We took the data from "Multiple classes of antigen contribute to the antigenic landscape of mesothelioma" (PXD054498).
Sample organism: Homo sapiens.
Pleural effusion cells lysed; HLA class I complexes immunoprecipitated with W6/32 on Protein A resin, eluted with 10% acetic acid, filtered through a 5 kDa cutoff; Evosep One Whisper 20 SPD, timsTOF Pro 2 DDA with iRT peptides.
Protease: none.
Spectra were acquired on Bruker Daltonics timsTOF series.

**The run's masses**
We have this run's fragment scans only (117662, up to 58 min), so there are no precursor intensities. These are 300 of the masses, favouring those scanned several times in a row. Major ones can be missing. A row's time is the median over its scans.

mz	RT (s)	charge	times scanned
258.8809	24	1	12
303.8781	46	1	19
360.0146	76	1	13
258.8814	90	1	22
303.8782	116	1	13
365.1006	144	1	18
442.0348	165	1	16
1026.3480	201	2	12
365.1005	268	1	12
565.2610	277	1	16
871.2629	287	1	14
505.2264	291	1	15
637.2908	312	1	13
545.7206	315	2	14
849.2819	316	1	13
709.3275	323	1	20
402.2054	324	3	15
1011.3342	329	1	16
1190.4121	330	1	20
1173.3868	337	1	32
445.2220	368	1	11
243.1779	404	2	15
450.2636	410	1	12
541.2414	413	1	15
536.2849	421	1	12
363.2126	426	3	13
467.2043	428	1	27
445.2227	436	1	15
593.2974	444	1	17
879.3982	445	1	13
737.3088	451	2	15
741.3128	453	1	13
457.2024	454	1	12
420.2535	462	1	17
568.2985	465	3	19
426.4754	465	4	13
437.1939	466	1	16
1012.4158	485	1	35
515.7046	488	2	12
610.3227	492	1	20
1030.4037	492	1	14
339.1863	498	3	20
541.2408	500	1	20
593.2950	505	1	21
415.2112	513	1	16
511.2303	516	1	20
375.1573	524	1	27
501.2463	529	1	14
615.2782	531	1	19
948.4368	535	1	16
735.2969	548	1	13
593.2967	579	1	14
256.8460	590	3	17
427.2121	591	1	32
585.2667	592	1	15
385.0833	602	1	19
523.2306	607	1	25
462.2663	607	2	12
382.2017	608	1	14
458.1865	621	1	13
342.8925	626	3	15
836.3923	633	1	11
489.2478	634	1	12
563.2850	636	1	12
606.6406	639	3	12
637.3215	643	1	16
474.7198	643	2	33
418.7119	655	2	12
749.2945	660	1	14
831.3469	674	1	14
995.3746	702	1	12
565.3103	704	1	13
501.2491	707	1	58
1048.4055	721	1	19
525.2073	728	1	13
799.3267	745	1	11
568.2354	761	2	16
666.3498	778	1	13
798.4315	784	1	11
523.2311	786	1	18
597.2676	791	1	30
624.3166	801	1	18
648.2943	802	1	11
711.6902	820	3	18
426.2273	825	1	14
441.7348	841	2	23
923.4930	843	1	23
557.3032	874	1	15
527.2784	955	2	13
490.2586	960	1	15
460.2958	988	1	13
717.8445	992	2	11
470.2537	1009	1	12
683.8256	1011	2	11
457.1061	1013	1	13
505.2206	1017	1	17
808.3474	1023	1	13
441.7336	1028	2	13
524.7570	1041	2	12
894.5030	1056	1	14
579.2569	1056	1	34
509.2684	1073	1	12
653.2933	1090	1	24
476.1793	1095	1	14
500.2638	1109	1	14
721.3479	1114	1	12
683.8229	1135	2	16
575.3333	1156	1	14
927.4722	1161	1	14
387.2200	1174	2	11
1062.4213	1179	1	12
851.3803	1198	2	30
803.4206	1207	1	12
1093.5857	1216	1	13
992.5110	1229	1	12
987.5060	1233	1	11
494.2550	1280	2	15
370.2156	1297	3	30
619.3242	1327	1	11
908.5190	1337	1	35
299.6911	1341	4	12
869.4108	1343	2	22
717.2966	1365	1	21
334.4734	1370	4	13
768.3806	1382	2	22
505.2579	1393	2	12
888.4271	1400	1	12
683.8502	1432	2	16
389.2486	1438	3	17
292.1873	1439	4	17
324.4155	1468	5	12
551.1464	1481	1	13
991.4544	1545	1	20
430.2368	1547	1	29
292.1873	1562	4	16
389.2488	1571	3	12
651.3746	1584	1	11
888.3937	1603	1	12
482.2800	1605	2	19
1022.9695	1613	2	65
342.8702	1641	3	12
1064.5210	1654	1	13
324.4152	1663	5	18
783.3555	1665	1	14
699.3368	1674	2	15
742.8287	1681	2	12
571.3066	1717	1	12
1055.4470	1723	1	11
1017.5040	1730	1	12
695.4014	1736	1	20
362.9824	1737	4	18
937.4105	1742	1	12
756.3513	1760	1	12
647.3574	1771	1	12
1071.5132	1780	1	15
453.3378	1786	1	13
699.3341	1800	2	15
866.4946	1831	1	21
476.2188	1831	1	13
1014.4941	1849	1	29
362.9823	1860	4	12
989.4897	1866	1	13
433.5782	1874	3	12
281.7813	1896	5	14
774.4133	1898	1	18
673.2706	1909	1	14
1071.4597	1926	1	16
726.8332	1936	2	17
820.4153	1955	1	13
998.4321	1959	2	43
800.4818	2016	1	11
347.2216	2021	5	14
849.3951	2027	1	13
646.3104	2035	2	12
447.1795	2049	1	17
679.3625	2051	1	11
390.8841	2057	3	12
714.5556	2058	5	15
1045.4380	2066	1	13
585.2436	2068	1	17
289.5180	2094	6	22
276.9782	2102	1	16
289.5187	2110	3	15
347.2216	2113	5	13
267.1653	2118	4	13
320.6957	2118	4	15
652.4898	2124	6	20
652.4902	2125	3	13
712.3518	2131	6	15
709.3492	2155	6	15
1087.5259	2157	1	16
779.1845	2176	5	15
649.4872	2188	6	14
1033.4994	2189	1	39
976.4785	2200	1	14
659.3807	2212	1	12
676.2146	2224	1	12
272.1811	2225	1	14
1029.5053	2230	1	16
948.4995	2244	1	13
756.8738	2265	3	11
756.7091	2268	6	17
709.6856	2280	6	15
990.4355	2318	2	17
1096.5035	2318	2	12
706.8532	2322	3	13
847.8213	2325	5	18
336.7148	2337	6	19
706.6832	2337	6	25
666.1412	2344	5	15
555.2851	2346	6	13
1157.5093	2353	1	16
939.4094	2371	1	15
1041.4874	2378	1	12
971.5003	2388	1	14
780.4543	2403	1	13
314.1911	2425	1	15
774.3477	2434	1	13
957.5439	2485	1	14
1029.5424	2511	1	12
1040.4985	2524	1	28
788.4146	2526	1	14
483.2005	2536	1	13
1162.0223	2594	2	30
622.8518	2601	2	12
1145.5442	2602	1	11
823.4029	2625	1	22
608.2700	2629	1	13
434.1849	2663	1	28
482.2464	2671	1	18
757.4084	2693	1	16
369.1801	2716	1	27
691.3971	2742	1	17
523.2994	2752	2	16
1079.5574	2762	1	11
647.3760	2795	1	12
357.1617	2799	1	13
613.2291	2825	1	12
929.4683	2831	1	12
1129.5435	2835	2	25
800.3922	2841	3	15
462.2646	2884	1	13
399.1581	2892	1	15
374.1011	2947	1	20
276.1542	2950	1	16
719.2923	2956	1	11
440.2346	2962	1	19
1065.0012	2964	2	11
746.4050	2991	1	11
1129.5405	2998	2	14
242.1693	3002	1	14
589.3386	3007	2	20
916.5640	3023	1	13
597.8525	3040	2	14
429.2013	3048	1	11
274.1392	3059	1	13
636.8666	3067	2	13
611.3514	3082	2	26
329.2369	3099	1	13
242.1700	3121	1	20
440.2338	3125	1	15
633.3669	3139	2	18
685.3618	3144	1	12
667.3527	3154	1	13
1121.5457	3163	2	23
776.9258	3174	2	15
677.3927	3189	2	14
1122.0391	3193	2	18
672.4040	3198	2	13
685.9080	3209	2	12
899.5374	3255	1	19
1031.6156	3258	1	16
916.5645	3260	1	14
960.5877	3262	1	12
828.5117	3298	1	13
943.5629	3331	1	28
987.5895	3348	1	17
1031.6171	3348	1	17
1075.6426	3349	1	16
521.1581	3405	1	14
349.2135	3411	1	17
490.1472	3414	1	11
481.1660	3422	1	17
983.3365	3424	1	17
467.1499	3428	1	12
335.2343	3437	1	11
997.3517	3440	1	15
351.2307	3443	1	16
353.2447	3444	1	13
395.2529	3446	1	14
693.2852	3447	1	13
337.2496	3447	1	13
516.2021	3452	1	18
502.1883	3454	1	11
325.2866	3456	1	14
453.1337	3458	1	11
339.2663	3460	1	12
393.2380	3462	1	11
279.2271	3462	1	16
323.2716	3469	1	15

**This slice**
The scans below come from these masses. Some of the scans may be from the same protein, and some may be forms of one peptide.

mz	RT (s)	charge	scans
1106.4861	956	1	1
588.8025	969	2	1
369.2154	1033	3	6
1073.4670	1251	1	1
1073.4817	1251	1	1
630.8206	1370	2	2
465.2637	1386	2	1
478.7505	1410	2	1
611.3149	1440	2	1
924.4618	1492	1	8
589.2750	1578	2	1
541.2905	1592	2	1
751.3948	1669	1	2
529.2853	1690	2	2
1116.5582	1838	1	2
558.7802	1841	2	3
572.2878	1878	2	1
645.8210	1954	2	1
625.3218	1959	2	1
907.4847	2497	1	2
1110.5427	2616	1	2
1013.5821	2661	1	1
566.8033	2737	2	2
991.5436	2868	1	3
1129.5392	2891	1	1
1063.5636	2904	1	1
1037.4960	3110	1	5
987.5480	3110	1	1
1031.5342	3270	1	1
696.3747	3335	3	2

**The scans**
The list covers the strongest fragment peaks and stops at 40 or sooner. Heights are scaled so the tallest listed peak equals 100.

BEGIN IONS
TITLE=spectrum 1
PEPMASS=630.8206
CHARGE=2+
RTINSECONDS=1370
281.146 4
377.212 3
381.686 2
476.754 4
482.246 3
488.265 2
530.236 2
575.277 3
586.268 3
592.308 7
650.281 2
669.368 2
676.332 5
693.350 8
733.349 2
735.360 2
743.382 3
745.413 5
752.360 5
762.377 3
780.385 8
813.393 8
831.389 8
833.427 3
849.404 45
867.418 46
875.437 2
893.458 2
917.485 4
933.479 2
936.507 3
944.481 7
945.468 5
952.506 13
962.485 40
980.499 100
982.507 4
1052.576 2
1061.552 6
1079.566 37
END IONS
Top candidate: KTFSQTSSLVY (99%)
Protein: Zinc finger protein 845 (ZNF845, Q96IR2)
Peak annotations:
y2: 281.146
b3: 377.212
b7-18^2: 381.686
b9-17^2: 482.246
b5-17: 575.277
b5: 592.308
b6-17: 676.332
b6: 693.350
b7-18: 762.377
b7: 780.385
b8-18: 849.404
b8: 867.418
a9: 952.506
b9-18: 962.485
b9: 980.499
b10-18: 1061.552
b10: 1079.566

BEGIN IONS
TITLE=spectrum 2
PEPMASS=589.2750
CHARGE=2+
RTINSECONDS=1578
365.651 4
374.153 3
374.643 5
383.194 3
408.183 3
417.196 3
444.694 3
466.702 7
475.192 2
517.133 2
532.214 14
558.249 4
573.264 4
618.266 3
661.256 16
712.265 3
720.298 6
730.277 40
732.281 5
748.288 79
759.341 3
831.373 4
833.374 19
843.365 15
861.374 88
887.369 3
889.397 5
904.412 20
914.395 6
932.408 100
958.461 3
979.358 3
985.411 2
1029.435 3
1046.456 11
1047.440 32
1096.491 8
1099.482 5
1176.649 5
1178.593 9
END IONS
Top candidate: REMDESLANL (99%)
Protein: Lysine-specific histone demethylase 1A (KDM1A, O60341)
Peak annotations:
b6^2: 374.643
b3: 417.196
b8^2: 466.702
b4: 532.214
b5: 661.256
a6: 720.298
b6-18: 730.277
b6: 748.288
a7: 833.374
b7-18: 843.365
b7: 861.374
a8: 904.412
b8-18: 914.395
b8: 932.408
b9-17: 1029.435
b9: 1046.456

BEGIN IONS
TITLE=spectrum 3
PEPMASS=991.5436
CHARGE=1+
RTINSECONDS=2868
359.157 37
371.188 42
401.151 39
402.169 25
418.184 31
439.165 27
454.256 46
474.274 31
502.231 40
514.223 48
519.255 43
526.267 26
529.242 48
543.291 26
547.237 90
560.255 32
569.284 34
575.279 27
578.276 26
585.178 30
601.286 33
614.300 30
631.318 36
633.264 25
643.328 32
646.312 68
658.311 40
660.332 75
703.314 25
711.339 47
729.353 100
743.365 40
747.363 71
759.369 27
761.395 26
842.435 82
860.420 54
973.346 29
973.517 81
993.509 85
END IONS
Top candidate: VEAAFQTIL (95%)
Protein: Ras-related protein Rab-11A (RAB11A, P62491)
Peak annotations:
b4: 371.188
y4: 474.274
b6: 646.312
b7-18: 729.353
b7: 747.363
b8-18: 842.435
b8: 860.420
prec-18: 973.517

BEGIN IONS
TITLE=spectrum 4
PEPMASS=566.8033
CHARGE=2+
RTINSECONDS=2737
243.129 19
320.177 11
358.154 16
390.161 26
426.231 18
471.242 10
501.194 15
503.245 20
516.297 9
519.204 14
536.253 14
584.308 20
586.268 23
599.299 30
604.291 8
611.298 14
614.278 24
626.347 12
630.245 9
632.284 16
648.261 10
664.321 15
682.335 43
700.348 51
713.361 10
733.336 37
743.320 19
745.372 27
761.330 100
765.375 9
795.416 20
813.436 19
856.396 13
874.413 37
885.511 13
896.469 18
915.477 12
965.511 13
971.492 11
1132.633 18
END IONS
Top candidate: VEELGATLTSL (99%)
Protein: Epiplakin (EPPK1, P58107)
Peak annotations:
y3: 320.177
b3: 358.154
b4: 471.242
y5-18: 516.297
b6: 599.299
b7-18: 682.335
b7: 700.348
b8-18: 795.416
b8: 813.436
b9-18: 896.469

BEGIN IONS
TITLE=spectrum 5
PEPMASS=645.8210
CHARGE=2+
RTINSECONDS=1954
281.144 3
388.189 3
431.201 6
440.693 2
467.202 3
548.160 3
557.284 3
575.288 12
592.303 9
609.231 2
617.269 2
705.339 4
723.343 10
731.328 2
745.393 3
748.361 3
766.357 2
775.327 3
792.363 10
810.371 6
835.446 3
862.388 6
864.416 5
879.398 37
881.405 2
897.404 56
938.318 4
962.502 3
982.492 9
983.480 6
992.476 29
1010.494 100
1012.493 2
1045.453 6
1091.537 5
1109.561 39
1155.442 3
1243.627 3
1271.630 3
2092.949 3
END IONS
Top candidate: KTFSQMSSLVY (98%)
Protein: Zinc finger protein 845 (ZNF845, Q96IR2) (or a close relative)
Peak annotations:
y2: 281.144
b8-17^2: 440.693
b5: 592.303
b6-18: 705.339
b6: 723.343
b7-18: 792.363
b7: 810.371
b8-18: 879.398
b8: 897.404
a9: 982.492
a9 iso1: 983.480
b9-18: 992.476
b9: 1010.494
b10-18: 1091.537
b10: 1109.561

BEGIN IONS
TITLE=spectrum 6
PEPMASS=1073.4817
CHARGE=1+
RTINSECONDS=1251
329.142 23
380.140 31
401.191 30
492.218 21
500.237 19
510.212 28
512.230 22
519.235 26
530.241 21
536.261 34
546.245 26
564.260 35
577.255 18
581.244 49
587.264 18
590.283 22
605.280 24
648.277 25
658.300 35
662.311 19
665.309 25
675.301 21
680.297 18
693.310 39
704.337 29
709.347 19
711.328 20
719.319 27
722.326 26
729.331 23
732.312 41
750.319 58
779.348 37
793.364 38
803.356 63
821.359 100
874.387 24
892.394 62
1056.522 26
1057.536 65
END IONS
Top candidate: YSELAEGAAY (99%)
Protein: TANK-binding kinase 1-binding protein 1 (TBKBP1, A7MCY6)
Peak annotations:
AEGA internal: 329.142
b3: 380.140
y5: 510.212
a5: 536.261
b5-18: 546.245
b5: 564.260
y6: 581.244
a6: 665.309
b6: 693.310
a7: 722.326
b7-18: 732.312
b7: 750.319
a8: 793.364
b8-18: 803.356
b8: 821.359
b9-18: 874.387
b9: 892.394

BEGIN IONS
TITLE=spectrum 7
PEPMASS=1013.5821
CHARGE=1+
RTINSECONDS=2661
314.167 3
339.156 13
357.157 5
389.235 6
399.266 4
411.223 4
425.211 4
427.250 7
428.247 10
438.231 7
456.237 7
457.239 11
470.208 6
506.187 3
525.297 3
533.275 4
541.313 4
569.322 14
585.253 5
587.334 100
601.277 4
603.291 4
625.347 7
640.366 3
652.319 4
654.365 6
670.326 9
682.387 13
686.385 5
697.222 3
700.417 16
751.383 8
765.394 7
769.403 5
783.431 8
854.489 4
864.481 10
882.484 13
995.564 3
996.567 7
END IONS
Top candidate: LEALPTGTVL (99%)
Protein: Serine/threonine-protein kinase VRK3 (VRK3, Q8IV63)
Peak annotations:
b3: 314.167
y4: 389.235
EALP internal: 411.223
b4: 427.250
PTGTV internal: 456.237
y6-18: 569.322
y6: 587.334
b6: 625.347
y7: 700.417
a9: 854.489
b9-18: 864.481
b9: 882.484
prec-18: 995.564

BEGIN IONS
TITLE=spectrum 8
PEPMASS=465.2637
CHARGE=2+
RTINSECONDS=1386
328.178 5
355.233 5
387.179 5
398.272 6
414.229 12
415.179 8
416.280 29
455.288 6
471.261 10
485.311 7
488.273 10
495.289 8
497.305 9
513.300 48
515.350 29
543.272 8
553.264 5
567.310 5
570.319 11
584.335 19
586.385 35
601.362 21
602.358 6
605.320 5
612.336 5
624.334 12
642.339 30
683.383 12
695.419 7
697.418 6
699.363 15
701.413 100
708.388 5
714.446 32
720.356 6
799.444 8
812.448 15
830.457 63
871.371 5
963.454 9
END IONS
Top candidate: VEDAVKVGL (99%)
Protein: Epiplakin (EPPK1, P58107)
Peak annotations:
a4: 387.179
y4-18: 398.272
DAVK internal: 414.229
b4: 415.179
y4: 416.280
y5: 515.350
y6: 586.385
b6-18: 624.334
b6: 642.339
y7: 701.413
y8-18: 812.448
y8: 830.457

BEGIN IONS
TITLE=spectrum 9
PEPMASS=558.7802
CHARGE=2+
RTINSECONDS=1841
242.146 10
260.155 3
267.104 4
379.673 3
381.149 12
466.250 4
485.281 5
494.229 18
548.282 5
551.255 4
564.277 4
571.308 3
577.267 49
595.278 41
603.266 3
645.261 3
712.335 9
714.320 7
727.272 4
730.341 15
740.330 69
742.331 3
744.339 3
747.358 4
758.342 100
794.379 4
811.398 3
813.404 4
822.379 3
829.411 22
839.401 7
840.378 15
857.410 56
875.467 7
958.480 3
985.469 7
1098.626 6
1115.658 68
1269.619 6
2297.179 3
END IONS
Top candidate: HENLTYVQL (99%)
Protein: Epiplakin (EPPK1, P58107)
Peak annotations:
y2-18: 242.146
y2: 260.155
b2: 267.104
b6^2: 379.673
b3: 381.149
b4: 494.229
b5-18: 577.267
b5: 595.278
a6: 730.341
b6-18: 740.330
b6: 758.342
a7: 829.411
b7-18: 839.401
b7-17: 840.378
b7: 857.410
b8: 985.469

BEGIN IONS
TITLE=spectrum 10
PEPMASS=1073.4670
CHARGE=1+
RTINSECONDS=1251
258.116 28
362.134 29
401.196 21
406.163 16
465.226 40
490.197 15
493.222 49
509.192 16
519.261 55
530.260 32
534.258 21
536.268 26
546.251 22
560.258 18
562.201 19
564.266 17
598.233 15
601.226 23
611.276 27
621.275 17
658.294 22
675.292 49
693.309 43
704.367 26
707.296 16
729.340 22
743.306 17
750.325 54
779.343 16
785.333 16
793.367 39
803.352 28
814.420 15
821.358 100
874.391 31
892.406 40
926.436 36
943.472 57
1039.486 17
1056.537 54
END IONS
The same precursor as scan 6 and at about the same time. Recurring here: scan 6's b5, b6, b7, b8 and b9.
Top candidate: YSELAEGAAY (99%)
Protein: TANK-binding kinase 1-binding protein 1 (TBKBP1, A7MCY6)
Peak annotations:
SELA internal: 401.196
a4: 465.226
b4: 493.222
a5: 536.268
b5-18: 546.251
b5: 564.266
b6-18: 675.292
b6: 693.309
b7: 750.325
a8: 793.367
b8-18: 803.352
b8: 821.358
b9-18: 874.391
b9: 892.406

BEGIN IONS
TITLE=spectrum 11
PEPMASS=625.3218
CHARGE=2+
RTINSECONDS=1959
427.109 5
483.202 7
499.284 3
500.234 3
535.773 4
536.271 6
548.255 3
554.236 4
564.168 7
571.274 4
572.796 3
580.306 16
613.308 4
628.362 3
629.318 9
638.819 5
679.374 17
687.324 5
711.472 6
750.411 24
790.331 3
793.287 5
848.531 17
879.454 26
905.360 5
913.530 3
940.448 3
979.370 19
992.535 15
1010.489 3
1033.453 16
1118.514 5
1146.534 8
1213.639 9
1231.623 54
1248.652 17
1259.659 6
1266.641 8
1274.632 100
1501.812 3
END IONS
Top candidate: QELEAVYERL (99%)
Protein: Conserved oligomeric Golgi complex subunit 4 (COG4, Q9H9E3)
Peak annotations:
b4-17: 483.202
b4: 500.234
b5: 571.274
y4: 580.306
y5: 679.374
y6: 750.411
y7: 879.454
y8: 992.535

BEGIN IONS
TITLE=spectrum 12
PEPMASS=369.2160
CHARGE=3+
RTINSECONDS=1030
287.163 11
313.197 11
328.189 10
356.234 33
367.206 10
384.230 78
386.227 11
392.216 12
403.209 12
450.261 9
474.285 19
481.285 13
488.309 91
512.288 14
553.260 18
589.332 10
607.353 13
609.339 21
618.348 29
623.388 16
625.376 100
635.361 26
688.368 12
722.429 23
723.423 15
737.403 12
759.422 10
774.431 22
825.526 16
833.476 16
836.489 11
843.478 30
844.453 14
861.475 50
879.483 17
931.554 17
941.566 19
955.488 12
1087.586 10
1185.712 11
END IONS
Top candidate: RLNPHRSLL (90%)
Protein: Josephin-2 (JOSD2, Q8TAC2)
Peak annotations:
y5^2: 313.197
a3: 356.234
b3-17: 367.206
b3: 384.230
b4: 481.285
y4: 488.309
y5-18: 607.353
b5: 618.348
y5: 625.376
y6: 722.429
y6 iso1: 723.423
b6: 774.431
a7: 833.476
y7: 836.489
b7-18: 843.478
b7-17: 844.453
b7: 861.475
y8-18: 931.554

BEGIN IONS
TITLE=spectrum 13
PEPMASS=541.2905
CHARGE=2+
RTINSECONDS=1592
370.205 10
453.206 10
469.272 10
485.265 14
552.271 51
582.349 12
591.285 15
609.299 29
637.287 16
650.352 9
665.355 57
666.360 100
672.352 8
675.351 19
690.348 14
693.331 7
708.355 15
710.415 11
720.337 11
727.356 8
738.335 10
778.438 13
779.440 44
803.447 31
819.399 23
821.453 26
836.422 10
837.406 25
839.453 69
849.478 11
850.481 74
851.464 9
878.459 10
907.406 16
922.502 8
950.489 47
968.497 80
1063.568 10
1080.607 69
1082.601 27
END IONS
Top candidate: LEFLATFQL (80%); alternatively IEEQLHTVL (5%)
More than one peptide fits the precursor and some of the fragments.
Protein: Aquaporin-11 (AQP11, Q8NBQ7), if the peptide is right
Peak annotations for the leading candidate:
b4-18: 485.265
b6: 675.351
y7-18: 821.453
y7: 839.453
a8: 922.502
b8: 950.489
y8: 968.497
Looks chimeric with: ETALLVDRY, 2+, precursor 540.29. Ions: y3 453.206, y4 552.271, y5 665.355, y6 778.438, y7 849.478

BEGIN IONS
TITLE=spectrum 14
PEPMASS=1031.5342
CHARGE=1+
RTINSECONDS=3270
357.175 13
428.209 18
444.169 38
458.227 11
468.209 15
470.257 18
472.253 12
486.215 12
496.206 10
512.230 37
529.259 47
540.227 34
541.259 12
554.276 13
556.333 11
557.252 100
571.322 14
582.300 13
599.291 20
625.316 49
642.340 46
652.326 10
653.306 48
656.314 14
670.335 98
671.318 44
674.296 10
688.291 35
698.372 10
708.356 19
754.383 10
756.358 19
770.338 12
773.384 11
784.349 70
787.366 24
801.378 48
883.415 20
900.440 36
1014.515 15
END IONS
Top candidate: AEENLLMVL (99%)
Protein: Conserved oligomeric Golgi complex subunit 4 (COG4, Q9H9E3)
Peak annotations:
ENL internal: 357.175
b4: 444.169
ENLL internal: 470.257
NLLM internal: 472.253
EENL internal: 486.215
a5: 529.259
b5-17: 540.227
b5: 557.252
a6: 642.340
b6-18: 652.326
b6-17: 653.306
b6: 670.335
a7: 773.384
b7-17: 784.349
b7: 801.378
b8-17: 883.415
b8: 900.440
prec-17: 1014.515

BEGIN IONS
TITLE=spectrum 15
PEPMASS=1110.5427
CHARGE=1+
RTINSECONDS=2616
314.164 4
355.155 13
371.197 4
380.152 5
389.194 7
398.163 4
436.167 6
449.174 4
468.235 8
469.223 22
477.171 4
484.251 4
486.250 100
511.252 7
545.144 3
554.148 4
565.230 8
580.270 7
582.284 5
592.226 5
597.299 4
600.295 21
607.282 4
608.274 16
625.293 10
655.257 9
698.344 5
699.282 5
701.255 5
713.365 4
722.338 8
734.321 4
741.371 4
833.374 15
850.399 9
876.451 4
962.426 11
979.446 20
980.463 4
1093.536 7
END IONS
Top candidate: FSYLNPQEL (99%)
Protein: F-box/LRR-repeat protein 5 (FBXL5, Q9UKA1)
Peak annotations:
PQE internal: 355.155
y3: 389.194
b3: 398.163
y4-18: 468.235
y4-17: 469.223
y4: 486.250
b4: 511.252
y5-18: 582.284
a5: 597.299
y5: 600.295
b5-18: 607.282
b5-17: 608.274
b5: 625.293
y6: 713.365
b6: 722.338
b7-17: 833.374
b7: 850.399
y7: 876.451
b8-17: 962.426
b8: 979.446
b8 iso1: 980.463
prec-17: 1093.536

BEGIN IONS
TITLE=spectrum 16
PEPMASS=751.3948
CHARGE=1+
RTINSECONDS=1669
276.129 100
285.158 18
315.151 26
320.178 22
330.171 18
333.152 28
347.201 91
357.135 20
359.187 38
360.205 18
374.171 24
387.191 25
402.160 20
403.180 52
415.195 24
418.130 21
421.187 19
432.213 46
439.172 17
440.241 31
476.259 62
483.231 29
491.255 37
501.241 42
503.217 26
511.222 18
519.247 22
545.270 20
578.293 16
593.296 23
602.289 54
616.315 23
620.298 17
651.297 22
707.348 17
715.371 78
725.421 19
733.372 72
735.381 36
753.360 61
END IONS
Top candidate: FGAVGSTL (80%); alternatively LNFGSTL (5%)
More than one peptide fits the precursor and some of the fragments.
Protein: Nuclear pore complex protein Nup98-Nup96 (NUP98, P52948), if the peptide is right
Peak annotations for the leading candidate:
b3: 276.129
y3: 320.178
y4-18: 359.187
b5: 432.213
y5: 476.259
a6: 491.255
b6-18: 501.241
b6: 519.247
b7-18: 602.289
b7: 620.298
prec-18: 733.372

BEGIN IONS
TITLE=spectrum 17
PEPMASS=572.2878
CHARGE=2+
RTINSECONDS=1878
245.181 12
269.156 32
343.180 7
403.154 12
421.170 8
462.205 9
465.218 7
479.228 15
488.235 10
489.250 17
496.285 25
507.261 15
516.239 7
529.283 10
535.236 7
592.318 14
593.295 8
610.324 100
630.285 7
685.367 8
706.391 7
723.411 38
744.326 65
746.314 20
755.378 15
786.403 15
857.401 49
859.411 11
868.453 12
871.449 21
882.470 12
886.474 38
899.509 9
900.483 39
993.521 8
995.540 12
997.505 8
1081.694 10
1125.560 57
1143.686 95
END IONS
Top candidate: QEYINNIHL (99%)
Protein: E3 ubiquitin-protein ligase XIAP (XIAP, P98170)
Peak annotations:
y2: 269.156
b3: 421.170
NNIH internal: 479.228
y4: 496.285
b4-18: 516.239
y5-17: 593.295
y5: 610.324
b5-18: 630.285
y6-17: 706.391
y6: 723.411
b6-18: 744.326
y7: 886.474
y8-18: 997.505

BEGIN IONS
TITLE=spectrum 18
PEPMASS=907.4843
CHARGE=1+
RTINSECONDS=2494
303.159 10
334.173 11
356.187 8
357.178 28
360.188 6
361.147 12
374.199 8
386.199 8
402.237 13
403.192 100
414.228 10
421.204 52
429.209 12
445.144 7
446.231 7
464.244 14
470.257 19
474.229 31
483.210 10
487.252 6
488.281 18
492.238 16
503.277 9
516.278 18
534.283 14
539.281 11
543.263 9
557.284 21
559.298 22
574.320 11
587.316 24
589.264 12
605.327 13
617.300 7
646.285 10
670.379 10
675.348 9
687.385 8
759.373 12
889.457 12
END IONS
Top candidate: GYISIANGL (99%)
Protein: Cleavage stimulation factor subunit 1 (CSTF1, Q05048)
Peak annotations:
y3: 303.159
b3: 334.173
y4-18: 356.187
y4-17: 357.178
y4: 374.199
SIAN internal: 386.199
b4-18: 403.192
b4: 421.204
y5-17: 470.257
b5-18: 516.278
b5: 534.283
y6-17: 557.284
y6: 574.320
b6-18: 587.316
b6: 605.327
y7-17: 670.379
y7: 687.385
b8-17: 759.373
prec-18: 889.457

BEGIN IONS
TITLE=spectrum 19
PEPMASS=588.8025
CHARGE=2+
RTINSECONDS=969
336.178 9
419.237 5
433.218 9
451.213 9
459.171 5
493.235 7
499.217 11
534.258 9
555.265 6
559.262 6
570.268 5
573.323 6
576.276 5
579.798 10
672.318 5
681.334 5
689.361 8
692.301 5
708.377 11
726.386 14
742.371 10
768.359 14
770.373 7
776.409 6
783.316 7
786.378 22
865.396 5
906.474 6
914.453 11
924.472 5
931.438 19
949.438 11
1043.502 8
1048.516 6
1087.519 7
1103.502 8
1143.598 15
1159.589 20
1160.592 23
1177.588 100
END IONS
Top candidate: KVYPHTPTSF (99%)
Protein: Leukemia inhibitory factor receptor (LIFR, P42702)
Peak annotations:
y4-18: 433.218
y4: 451.213
y5-18: 534.258
prec-18^2: 579.798
b6-18: 708.377
b6: 726.386
y7-18: 768.359
y7: 786.378
b8-18: 906.474
b8: 924.472
y8-18: 931.438
y8: 949.438
y9: 1048.516

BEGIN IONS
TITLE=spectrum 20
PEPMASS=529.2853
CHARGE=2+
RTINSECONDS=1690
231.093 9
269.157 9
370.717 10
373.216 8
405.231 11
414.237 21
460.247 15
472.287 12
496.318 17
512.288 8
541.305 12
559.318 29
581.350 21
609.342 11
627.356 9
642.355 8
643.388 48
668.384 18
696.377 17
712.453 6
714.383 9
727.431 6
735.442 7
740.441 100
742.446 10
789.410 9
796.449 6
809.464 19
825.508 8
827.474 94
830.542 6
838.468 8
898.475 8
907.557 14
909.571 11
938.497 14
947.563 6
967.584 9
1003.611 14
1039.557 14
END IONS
Top candidate: TESPFKVHL (99%)
Protein: Nuclear pore complex protein Nup98-Nup96 (NUP98, P52948)
Peak annotations:
b2: 231.093
y2: 269.157
y6^2: 370.717
PFK internal: 373.216
y7-18^2: 405.231
y7^2: 414.237
SPFK internal: 460.247
PFKV internal: 472.287
y4: 496.318
FKVH internal: 512.288
PFKVH internal: 609.342
y5: 643.388
y6: 740.441
b7: 789.410
y7-18: 809.464
y7: 827.474
y8-18: 938.497

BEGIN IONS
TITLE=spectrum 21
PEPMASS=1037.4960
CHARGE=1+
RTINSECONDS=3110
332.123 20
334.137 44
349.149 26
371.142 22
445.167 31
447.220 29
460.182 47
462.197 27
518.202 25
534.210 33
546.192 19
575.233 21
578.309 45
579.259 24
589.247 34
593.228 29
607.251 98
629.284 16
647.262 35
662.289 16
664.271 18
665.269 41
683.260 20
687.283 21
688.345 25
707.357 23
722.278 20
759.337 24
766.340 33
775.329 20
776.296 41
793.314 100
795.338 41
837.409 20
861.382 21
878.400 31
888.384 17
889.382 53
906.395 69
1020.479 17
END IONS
Top candidate: AEMQFGELL (99%)
Protein: Tripartite motif-containing protein 16 (TRIM16, O95361)
Peak annotations:
b3: 332.123
FGE internal: 334.137
FGEL internal: 447.220
b4: 460.182
QFGE internal: 462.197
y5: 578.309
a5: 579.259
b5-18: 589.247
b5: 607.251
b6: 664.271
b7-17: 776.296
b7: 793.314
y7: 837.409
a8: 878.400
b8-18: 888.384
b8: 906.395

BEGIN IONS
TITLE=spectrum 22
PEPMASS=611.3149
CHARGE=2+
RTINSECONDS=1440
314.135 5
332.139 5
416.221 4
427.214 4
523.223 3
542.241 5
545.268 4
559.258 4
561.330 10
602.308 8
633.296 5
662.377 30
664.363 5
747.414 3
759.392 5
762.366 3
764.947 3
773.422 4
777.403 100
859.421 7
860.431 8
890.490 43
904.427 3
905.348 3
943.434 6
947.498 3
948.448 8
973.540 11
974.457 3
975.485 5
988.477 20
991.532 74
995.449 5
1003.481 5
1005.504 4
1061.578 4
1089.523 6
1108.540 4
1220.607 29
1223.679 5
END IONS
Top candidate: TETIDTSRVSL (99%)
Protein: ADP-dependent glucokinase (ADPGK, Q9BRR6)
Peak annotations:
b3-18: 314.135
b3: 332.139
b4-18: 427.214
b5-18: 542.241
y5: 561.330
prec-18^2: 602.308
y6: 662.377
y7-18: 759.392
y7: 777.403
y8: 890.490
b8: 904.427
y9: 991.532

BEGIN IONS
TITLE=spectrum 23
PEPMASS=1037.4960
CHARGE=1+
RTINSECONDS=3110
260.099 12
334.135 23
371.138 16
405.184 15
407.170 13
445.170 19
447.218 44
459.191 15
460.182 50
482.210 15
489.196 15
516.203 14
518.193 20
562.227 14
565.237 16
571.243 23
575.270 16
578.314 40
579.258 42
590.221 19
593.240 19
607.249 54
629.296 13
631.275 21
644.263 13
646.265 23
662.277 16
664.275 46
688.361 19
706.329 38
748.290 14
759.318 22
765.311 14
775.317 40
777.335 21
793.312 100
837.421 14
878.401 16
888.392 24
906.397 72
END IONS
The same precursor as scan 21 and at about the same time. Shared peaks include scan 21's b4, b5, b6, b7, b8 and y5.
Top candidate: AEMQFGELL (99%)
Protein: Tripartite motif-containing protein 16 (TRIM16, O95361)
Peak annotations:
FGE internal: 334.135
MQF internal: 407.170
FGEL internal: 447.218
b4: 460.182
y5: 578.314
a5: 579.258
b5-17: 590.221
b5: 607.249
b6-18: 646.265
b6: 664.275
y6-18: 688.361
a7: 765.311
b7: 793.312
a8: 878.401
b8-18: 888.392
b8: 906.397

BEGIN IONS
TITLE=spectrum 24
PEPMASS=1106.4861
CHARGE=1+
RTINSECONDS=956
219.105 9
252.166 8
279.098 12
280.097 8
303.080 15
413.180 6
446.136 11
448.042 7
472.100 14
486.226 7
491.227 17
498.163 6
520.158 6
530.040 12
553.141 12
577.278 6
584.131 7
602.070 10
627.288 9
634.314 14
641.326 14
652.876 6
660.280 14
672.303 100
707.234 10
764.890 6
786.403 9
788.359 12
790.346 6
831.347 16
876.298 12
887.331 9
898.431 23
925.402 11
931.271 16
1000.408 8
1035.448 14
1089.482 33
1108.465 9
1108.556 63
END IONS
Top candidate: ASEFPGAQHY (99%)
Protein: ADP-dependent glucokinase (ADPGK, Q9BRR6)
Peak annotations:
PGAQH internal: 491.227
b7: 660.280
y6: 672.303
b8: 788.359
b9: 925.402
y9: 1035.448
prec-17: 1089.482

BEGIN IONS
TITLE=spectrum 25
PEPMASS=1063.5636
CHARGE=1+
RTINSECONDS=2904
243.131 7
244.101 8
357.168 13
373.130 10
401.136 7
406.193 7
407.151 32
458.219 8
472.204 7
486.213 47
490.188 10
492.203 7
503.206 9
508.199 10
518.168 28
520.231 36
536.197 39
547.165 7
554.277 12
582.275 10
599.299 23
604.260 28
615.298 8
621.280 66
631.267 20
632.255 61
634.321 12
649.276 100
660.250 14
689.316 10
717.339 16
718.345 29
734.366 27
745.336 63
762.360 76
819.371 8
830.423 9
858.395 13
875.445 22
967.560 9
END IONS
Top candidate: IENEYIIGL (98%)
Protein: F-box/LRR-repeat protein 5 (FBXL5, Q9UKA1)
Peak annotations:
b2: 243.131
b3: 357.168
ENE internal: 373.130
EYI internal: 406.193
NEY internal: 407.151
a4: 458.219
b4: 486.213
NEYI internal: 520.231
ENEY internal: 536.197
a5: 621.280
b5-18: 631.267
b5-17: 632.255
b5: 649.276
a6: 734.366
b6-17: 745.336
b6: 762.360
b7: 875.445

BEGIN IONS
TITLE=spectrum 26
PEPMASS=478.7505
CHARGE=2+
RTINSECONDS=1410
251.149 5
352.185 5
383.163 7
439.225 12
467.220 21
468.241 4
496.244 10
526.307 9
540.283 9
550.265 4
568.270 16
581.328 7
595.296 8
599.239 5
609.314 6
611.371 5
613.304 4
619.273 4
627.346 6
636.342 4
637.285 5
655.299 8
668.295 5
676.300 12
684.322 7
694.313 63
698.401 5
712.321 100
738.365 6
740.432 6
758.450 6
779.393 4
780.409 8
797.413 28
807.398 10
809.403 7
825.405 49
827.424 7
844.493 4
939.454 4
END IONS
Top candidate: SELHTSGIL (99%)
Protein: Epiplakin (EPPK1, P58107)
Peak annotations:
LH internal: 251.149
HTSG internal: 383.163
a4: 439.225
b4: 467.220
b5-18: 550.265
b5: 568.270
y6: 627.346
b6-18: 637.285
b6: 655.299
a7: 684.322
b7-18: 694.313
b7: 712.321
y7: 740.432
a8: 797.413
b8-18: 807.398
b8: 825.405

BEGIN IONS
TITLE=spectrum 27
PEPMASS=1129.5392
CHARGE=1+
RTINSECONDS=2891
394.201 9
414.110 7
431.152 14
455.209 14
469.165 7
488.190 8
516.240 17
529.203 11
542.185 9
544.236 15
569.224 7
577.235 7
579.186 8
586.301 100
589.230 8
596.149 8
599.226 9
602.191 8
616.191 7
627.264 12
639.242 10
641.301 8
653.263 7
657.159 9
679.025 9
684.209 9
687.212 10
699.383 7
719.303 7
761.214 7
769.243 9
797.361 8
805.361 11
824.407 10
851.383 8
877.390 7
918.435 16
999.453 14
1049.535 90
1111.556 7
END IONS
Top candidate: WEDIPVEEL (90%)
Protein: Leukemia inhibitory factor receptor (LIFR, P42702)
Peak annotations:
b3: 431.152
EDIP internal: 455.209
a4: 516.240
b4: 544.236
y5: 586.301
y6: 699.383
b7-18: 851.383

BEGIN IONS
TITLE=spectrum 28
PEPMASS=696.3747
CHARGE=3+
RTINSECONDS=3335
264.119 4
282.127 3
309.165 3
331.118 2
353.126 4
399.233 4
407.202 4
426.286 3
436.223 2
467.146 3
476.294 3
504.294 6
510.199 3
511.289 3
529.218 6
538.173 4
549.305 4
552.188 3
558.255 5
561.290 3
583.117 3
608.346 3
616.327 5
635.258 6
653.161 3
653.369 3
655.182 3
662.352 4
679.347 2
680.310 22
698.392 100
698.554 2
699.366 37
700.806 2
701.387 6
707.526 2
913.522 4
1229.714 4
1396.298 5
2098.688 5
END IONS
Top candidate: unidentified

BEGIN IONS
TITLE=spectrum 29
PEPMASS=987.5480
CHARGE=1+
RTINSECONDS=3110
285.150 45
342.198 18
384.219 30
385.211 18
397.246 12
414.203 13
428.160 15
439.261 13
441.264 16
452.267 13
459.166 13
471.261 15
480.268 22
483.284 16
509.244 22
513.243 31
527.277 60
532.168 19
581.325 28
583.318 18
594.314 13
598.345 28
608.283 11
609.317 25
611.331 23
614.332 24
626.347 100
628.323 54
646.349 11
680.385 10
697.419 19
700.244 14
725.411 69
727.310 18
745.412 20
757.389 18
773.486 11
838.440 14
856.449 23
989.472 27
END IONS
Top candidate: LEVGQVVML (99%)
Protein: E3 ubiquitin-protein ligase UHRF1 (UHRF1, Q96T88)
Peak annotations:
VGQ internal: 285.150
b3: 342.198
VGQV internal: 384.219
b5: 527.277
a6: 598.345
b6-17: 609.317
b6: 626.347
y6: 646.349
a7: 697.419
b7: 725.411
y7: 745.412
b8-18: 838.440
b8: 856.449

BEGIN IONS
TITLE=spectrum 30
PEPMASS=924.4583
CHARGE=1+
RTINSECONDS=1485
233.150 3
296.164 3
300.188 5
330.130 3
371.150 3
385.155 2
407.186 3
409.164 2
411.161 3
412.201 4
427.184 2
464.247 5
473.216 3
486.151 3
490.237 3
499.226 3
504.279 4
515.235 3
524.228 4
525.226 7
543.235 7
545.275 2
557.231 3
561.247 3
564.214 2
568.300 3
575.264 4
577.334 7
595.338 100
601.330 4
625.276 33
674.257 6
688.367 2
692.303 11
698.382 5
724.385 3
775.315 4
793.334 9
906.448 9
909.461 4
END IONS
Top candidate: AEEPPTPAL (99%)
Protein: Pleckstrin homology domain-containing family O member 1 (PLEKHO1, Q53GL0)
Peak annotations:
y3: 300.188
b3: 330.130
b4-18: 409.164
b4: 427.184
PPTPA internal: 464.247
b5: 524.228
y6-18: 577.334
y6: 595.338
b6: 625.276
y7: 724.385
prec-18: 906.448

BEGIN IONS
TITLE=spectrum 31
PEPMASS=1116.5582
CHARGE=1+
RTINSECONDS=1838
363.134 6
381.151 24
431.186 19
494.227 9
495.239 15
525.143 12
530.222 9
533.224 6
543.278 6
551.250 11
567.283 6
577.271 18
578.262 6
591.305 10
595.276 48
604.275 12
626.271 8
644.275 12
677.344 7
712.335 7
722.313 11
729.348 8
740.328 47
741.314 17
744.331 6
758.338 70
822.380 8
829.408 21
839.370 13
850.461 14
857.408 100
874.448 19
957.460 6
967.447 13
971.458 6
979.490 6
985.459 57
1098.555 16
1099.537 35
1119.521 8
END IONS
Same neutral mass as scan 9, at another charge and at about the same time. The peaks in common include scan 9's b3, b4, b5, b6, b7 and b8.
Top candidate: HENLTYVQL (99%)
Protein: Epiplakin (EPPK1, P58107)
Peak annotations:
b3: 381.151
b4: 494.227
a5: 567.283
b5-18: 577.271
b5-17: 578.262
b5: 595.276
b6-18: 740.328
b6-17: 741.314
b6: 758.338
a7: 829.408
y7: 850.461
b7: 857.408
a8: 957.460
b8-18: 967.447
y8: 979.490
b8: 985.459
prec-18: 1098.555
prec-17: 1099.537

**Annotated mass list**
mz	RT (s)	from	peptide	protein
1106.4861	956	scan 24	ASEFPGAQHY	ADPGK
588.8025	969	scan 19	KVYPHTPTSF	LIFR
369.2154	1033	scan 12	RLNPHRSLL	JOSD2
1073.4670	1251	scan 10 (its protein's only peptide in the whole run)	YSELAEGAAY	TBKBP1 (rests on one peptide)
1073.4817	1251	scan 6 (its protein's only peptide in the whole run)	YSELAEGAAY	TBKBP1 (rests on one peptide)
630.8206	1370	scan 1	KTFSQTSSLVY	ZNF845
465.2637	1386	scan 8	VEDAVKVGL	EPPK1
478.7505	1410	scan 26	SELHTSGIL	EPPK1
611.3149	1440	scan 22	TETIDTSRVSL	ADPGK
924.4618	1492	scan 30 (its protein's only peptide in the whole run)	AEEPPTPAL	PLEKHO1 (rests on one peptide)
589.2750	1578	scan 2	REMDESLANL	KDM1A
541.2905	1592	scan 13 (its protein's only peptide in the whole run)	LEFLATFQL (uncertain)	AQP11, if the peptide is right (rests on one peptide)
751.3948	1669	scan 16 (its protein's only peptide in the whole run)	FGAVGSTL (uncertain)	NUP98, if the peptide is right (rests on one peptide)
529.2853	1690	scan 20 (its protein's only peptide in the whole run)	TESPFKVHL	NUP98 (rests on one peptide)
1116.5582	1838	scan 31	HENLTYVQL	EPPK1
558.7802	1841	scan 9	HENLTYVQL	EPPK1
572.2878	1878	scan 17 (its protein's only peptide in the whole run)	QEYINNIHL	XIAP (rests on one peptide)
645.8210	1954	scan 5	KTFSQMSSLVY	ZNF845 (or a close relative)
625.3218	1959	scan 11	QELEAVYERL	COG4
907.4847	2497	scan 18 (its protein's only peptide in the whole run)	GYISIANGL	CSTF1 (rests on one peptide)
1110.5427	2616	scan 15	FSYLNPQEL	FBXL5
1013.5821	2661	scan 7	LEALPTGTVL	VRK3
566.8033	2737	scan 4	VEELGATLTSL	EPPK1
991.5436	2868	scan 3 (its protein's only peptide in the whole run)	VEAAFQTIL	RAB11A (rests on one peptide)
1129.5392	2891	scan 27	WEDIPVEEL	LIFR
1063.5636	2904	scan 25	IENEYIIGL	FBXL5
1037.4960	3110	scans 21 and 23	AEMQFGELL	TRIM16
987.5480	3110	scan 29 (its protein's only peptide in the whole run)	LEVGQVVML	UHRF1 (rests on one peptide)
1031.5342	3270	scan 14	AEENLLMVL	COG4
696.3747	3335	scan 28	unknown	-

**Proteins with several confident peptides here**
- Scans 1 and 5: 2 peptides of Zinc finger protein 845 (ZNF845, Q96IR2). These scans cover residues 418-428 and 474-484 of its 970 residues. 1 of the peptides could also come from a close relative.
- Scans 4, 8, 9, 26 and 31: 4 peptides of Epiplakin (EPPK1, P58107). These scans cover residues 1300-1308, 2392-2400, 2482-2492 and 2720-2728 of its 5088 residues.
- Scans 11 and 14: 2 peptides of Conserved oligomeric Golgi complex subunit 4 (COG4, Q9H9E3). These scans cover residues 40-49 and 247-255 of its 785 residues.
- Scans 15 and 25: 2 peptides of F-box/LRR-repeat protein 5 (FBXL5, Q9UKA1). These scans cover residues 60-68 and 217-225 of its 691 residues.
- Scans 19 and 27: 2 peptides of Leukemia inhibitory factor receptor (LIFR, P42702). These scans cover residues 430-439 and 744-752 of its 1097 residues.
- Scans 22 and 24: 2 peptides of ADP-dependent glucokinase (ADPGK, Q9BRR6). These scans cover residues 146-155 and 417-427 of its 497 residues.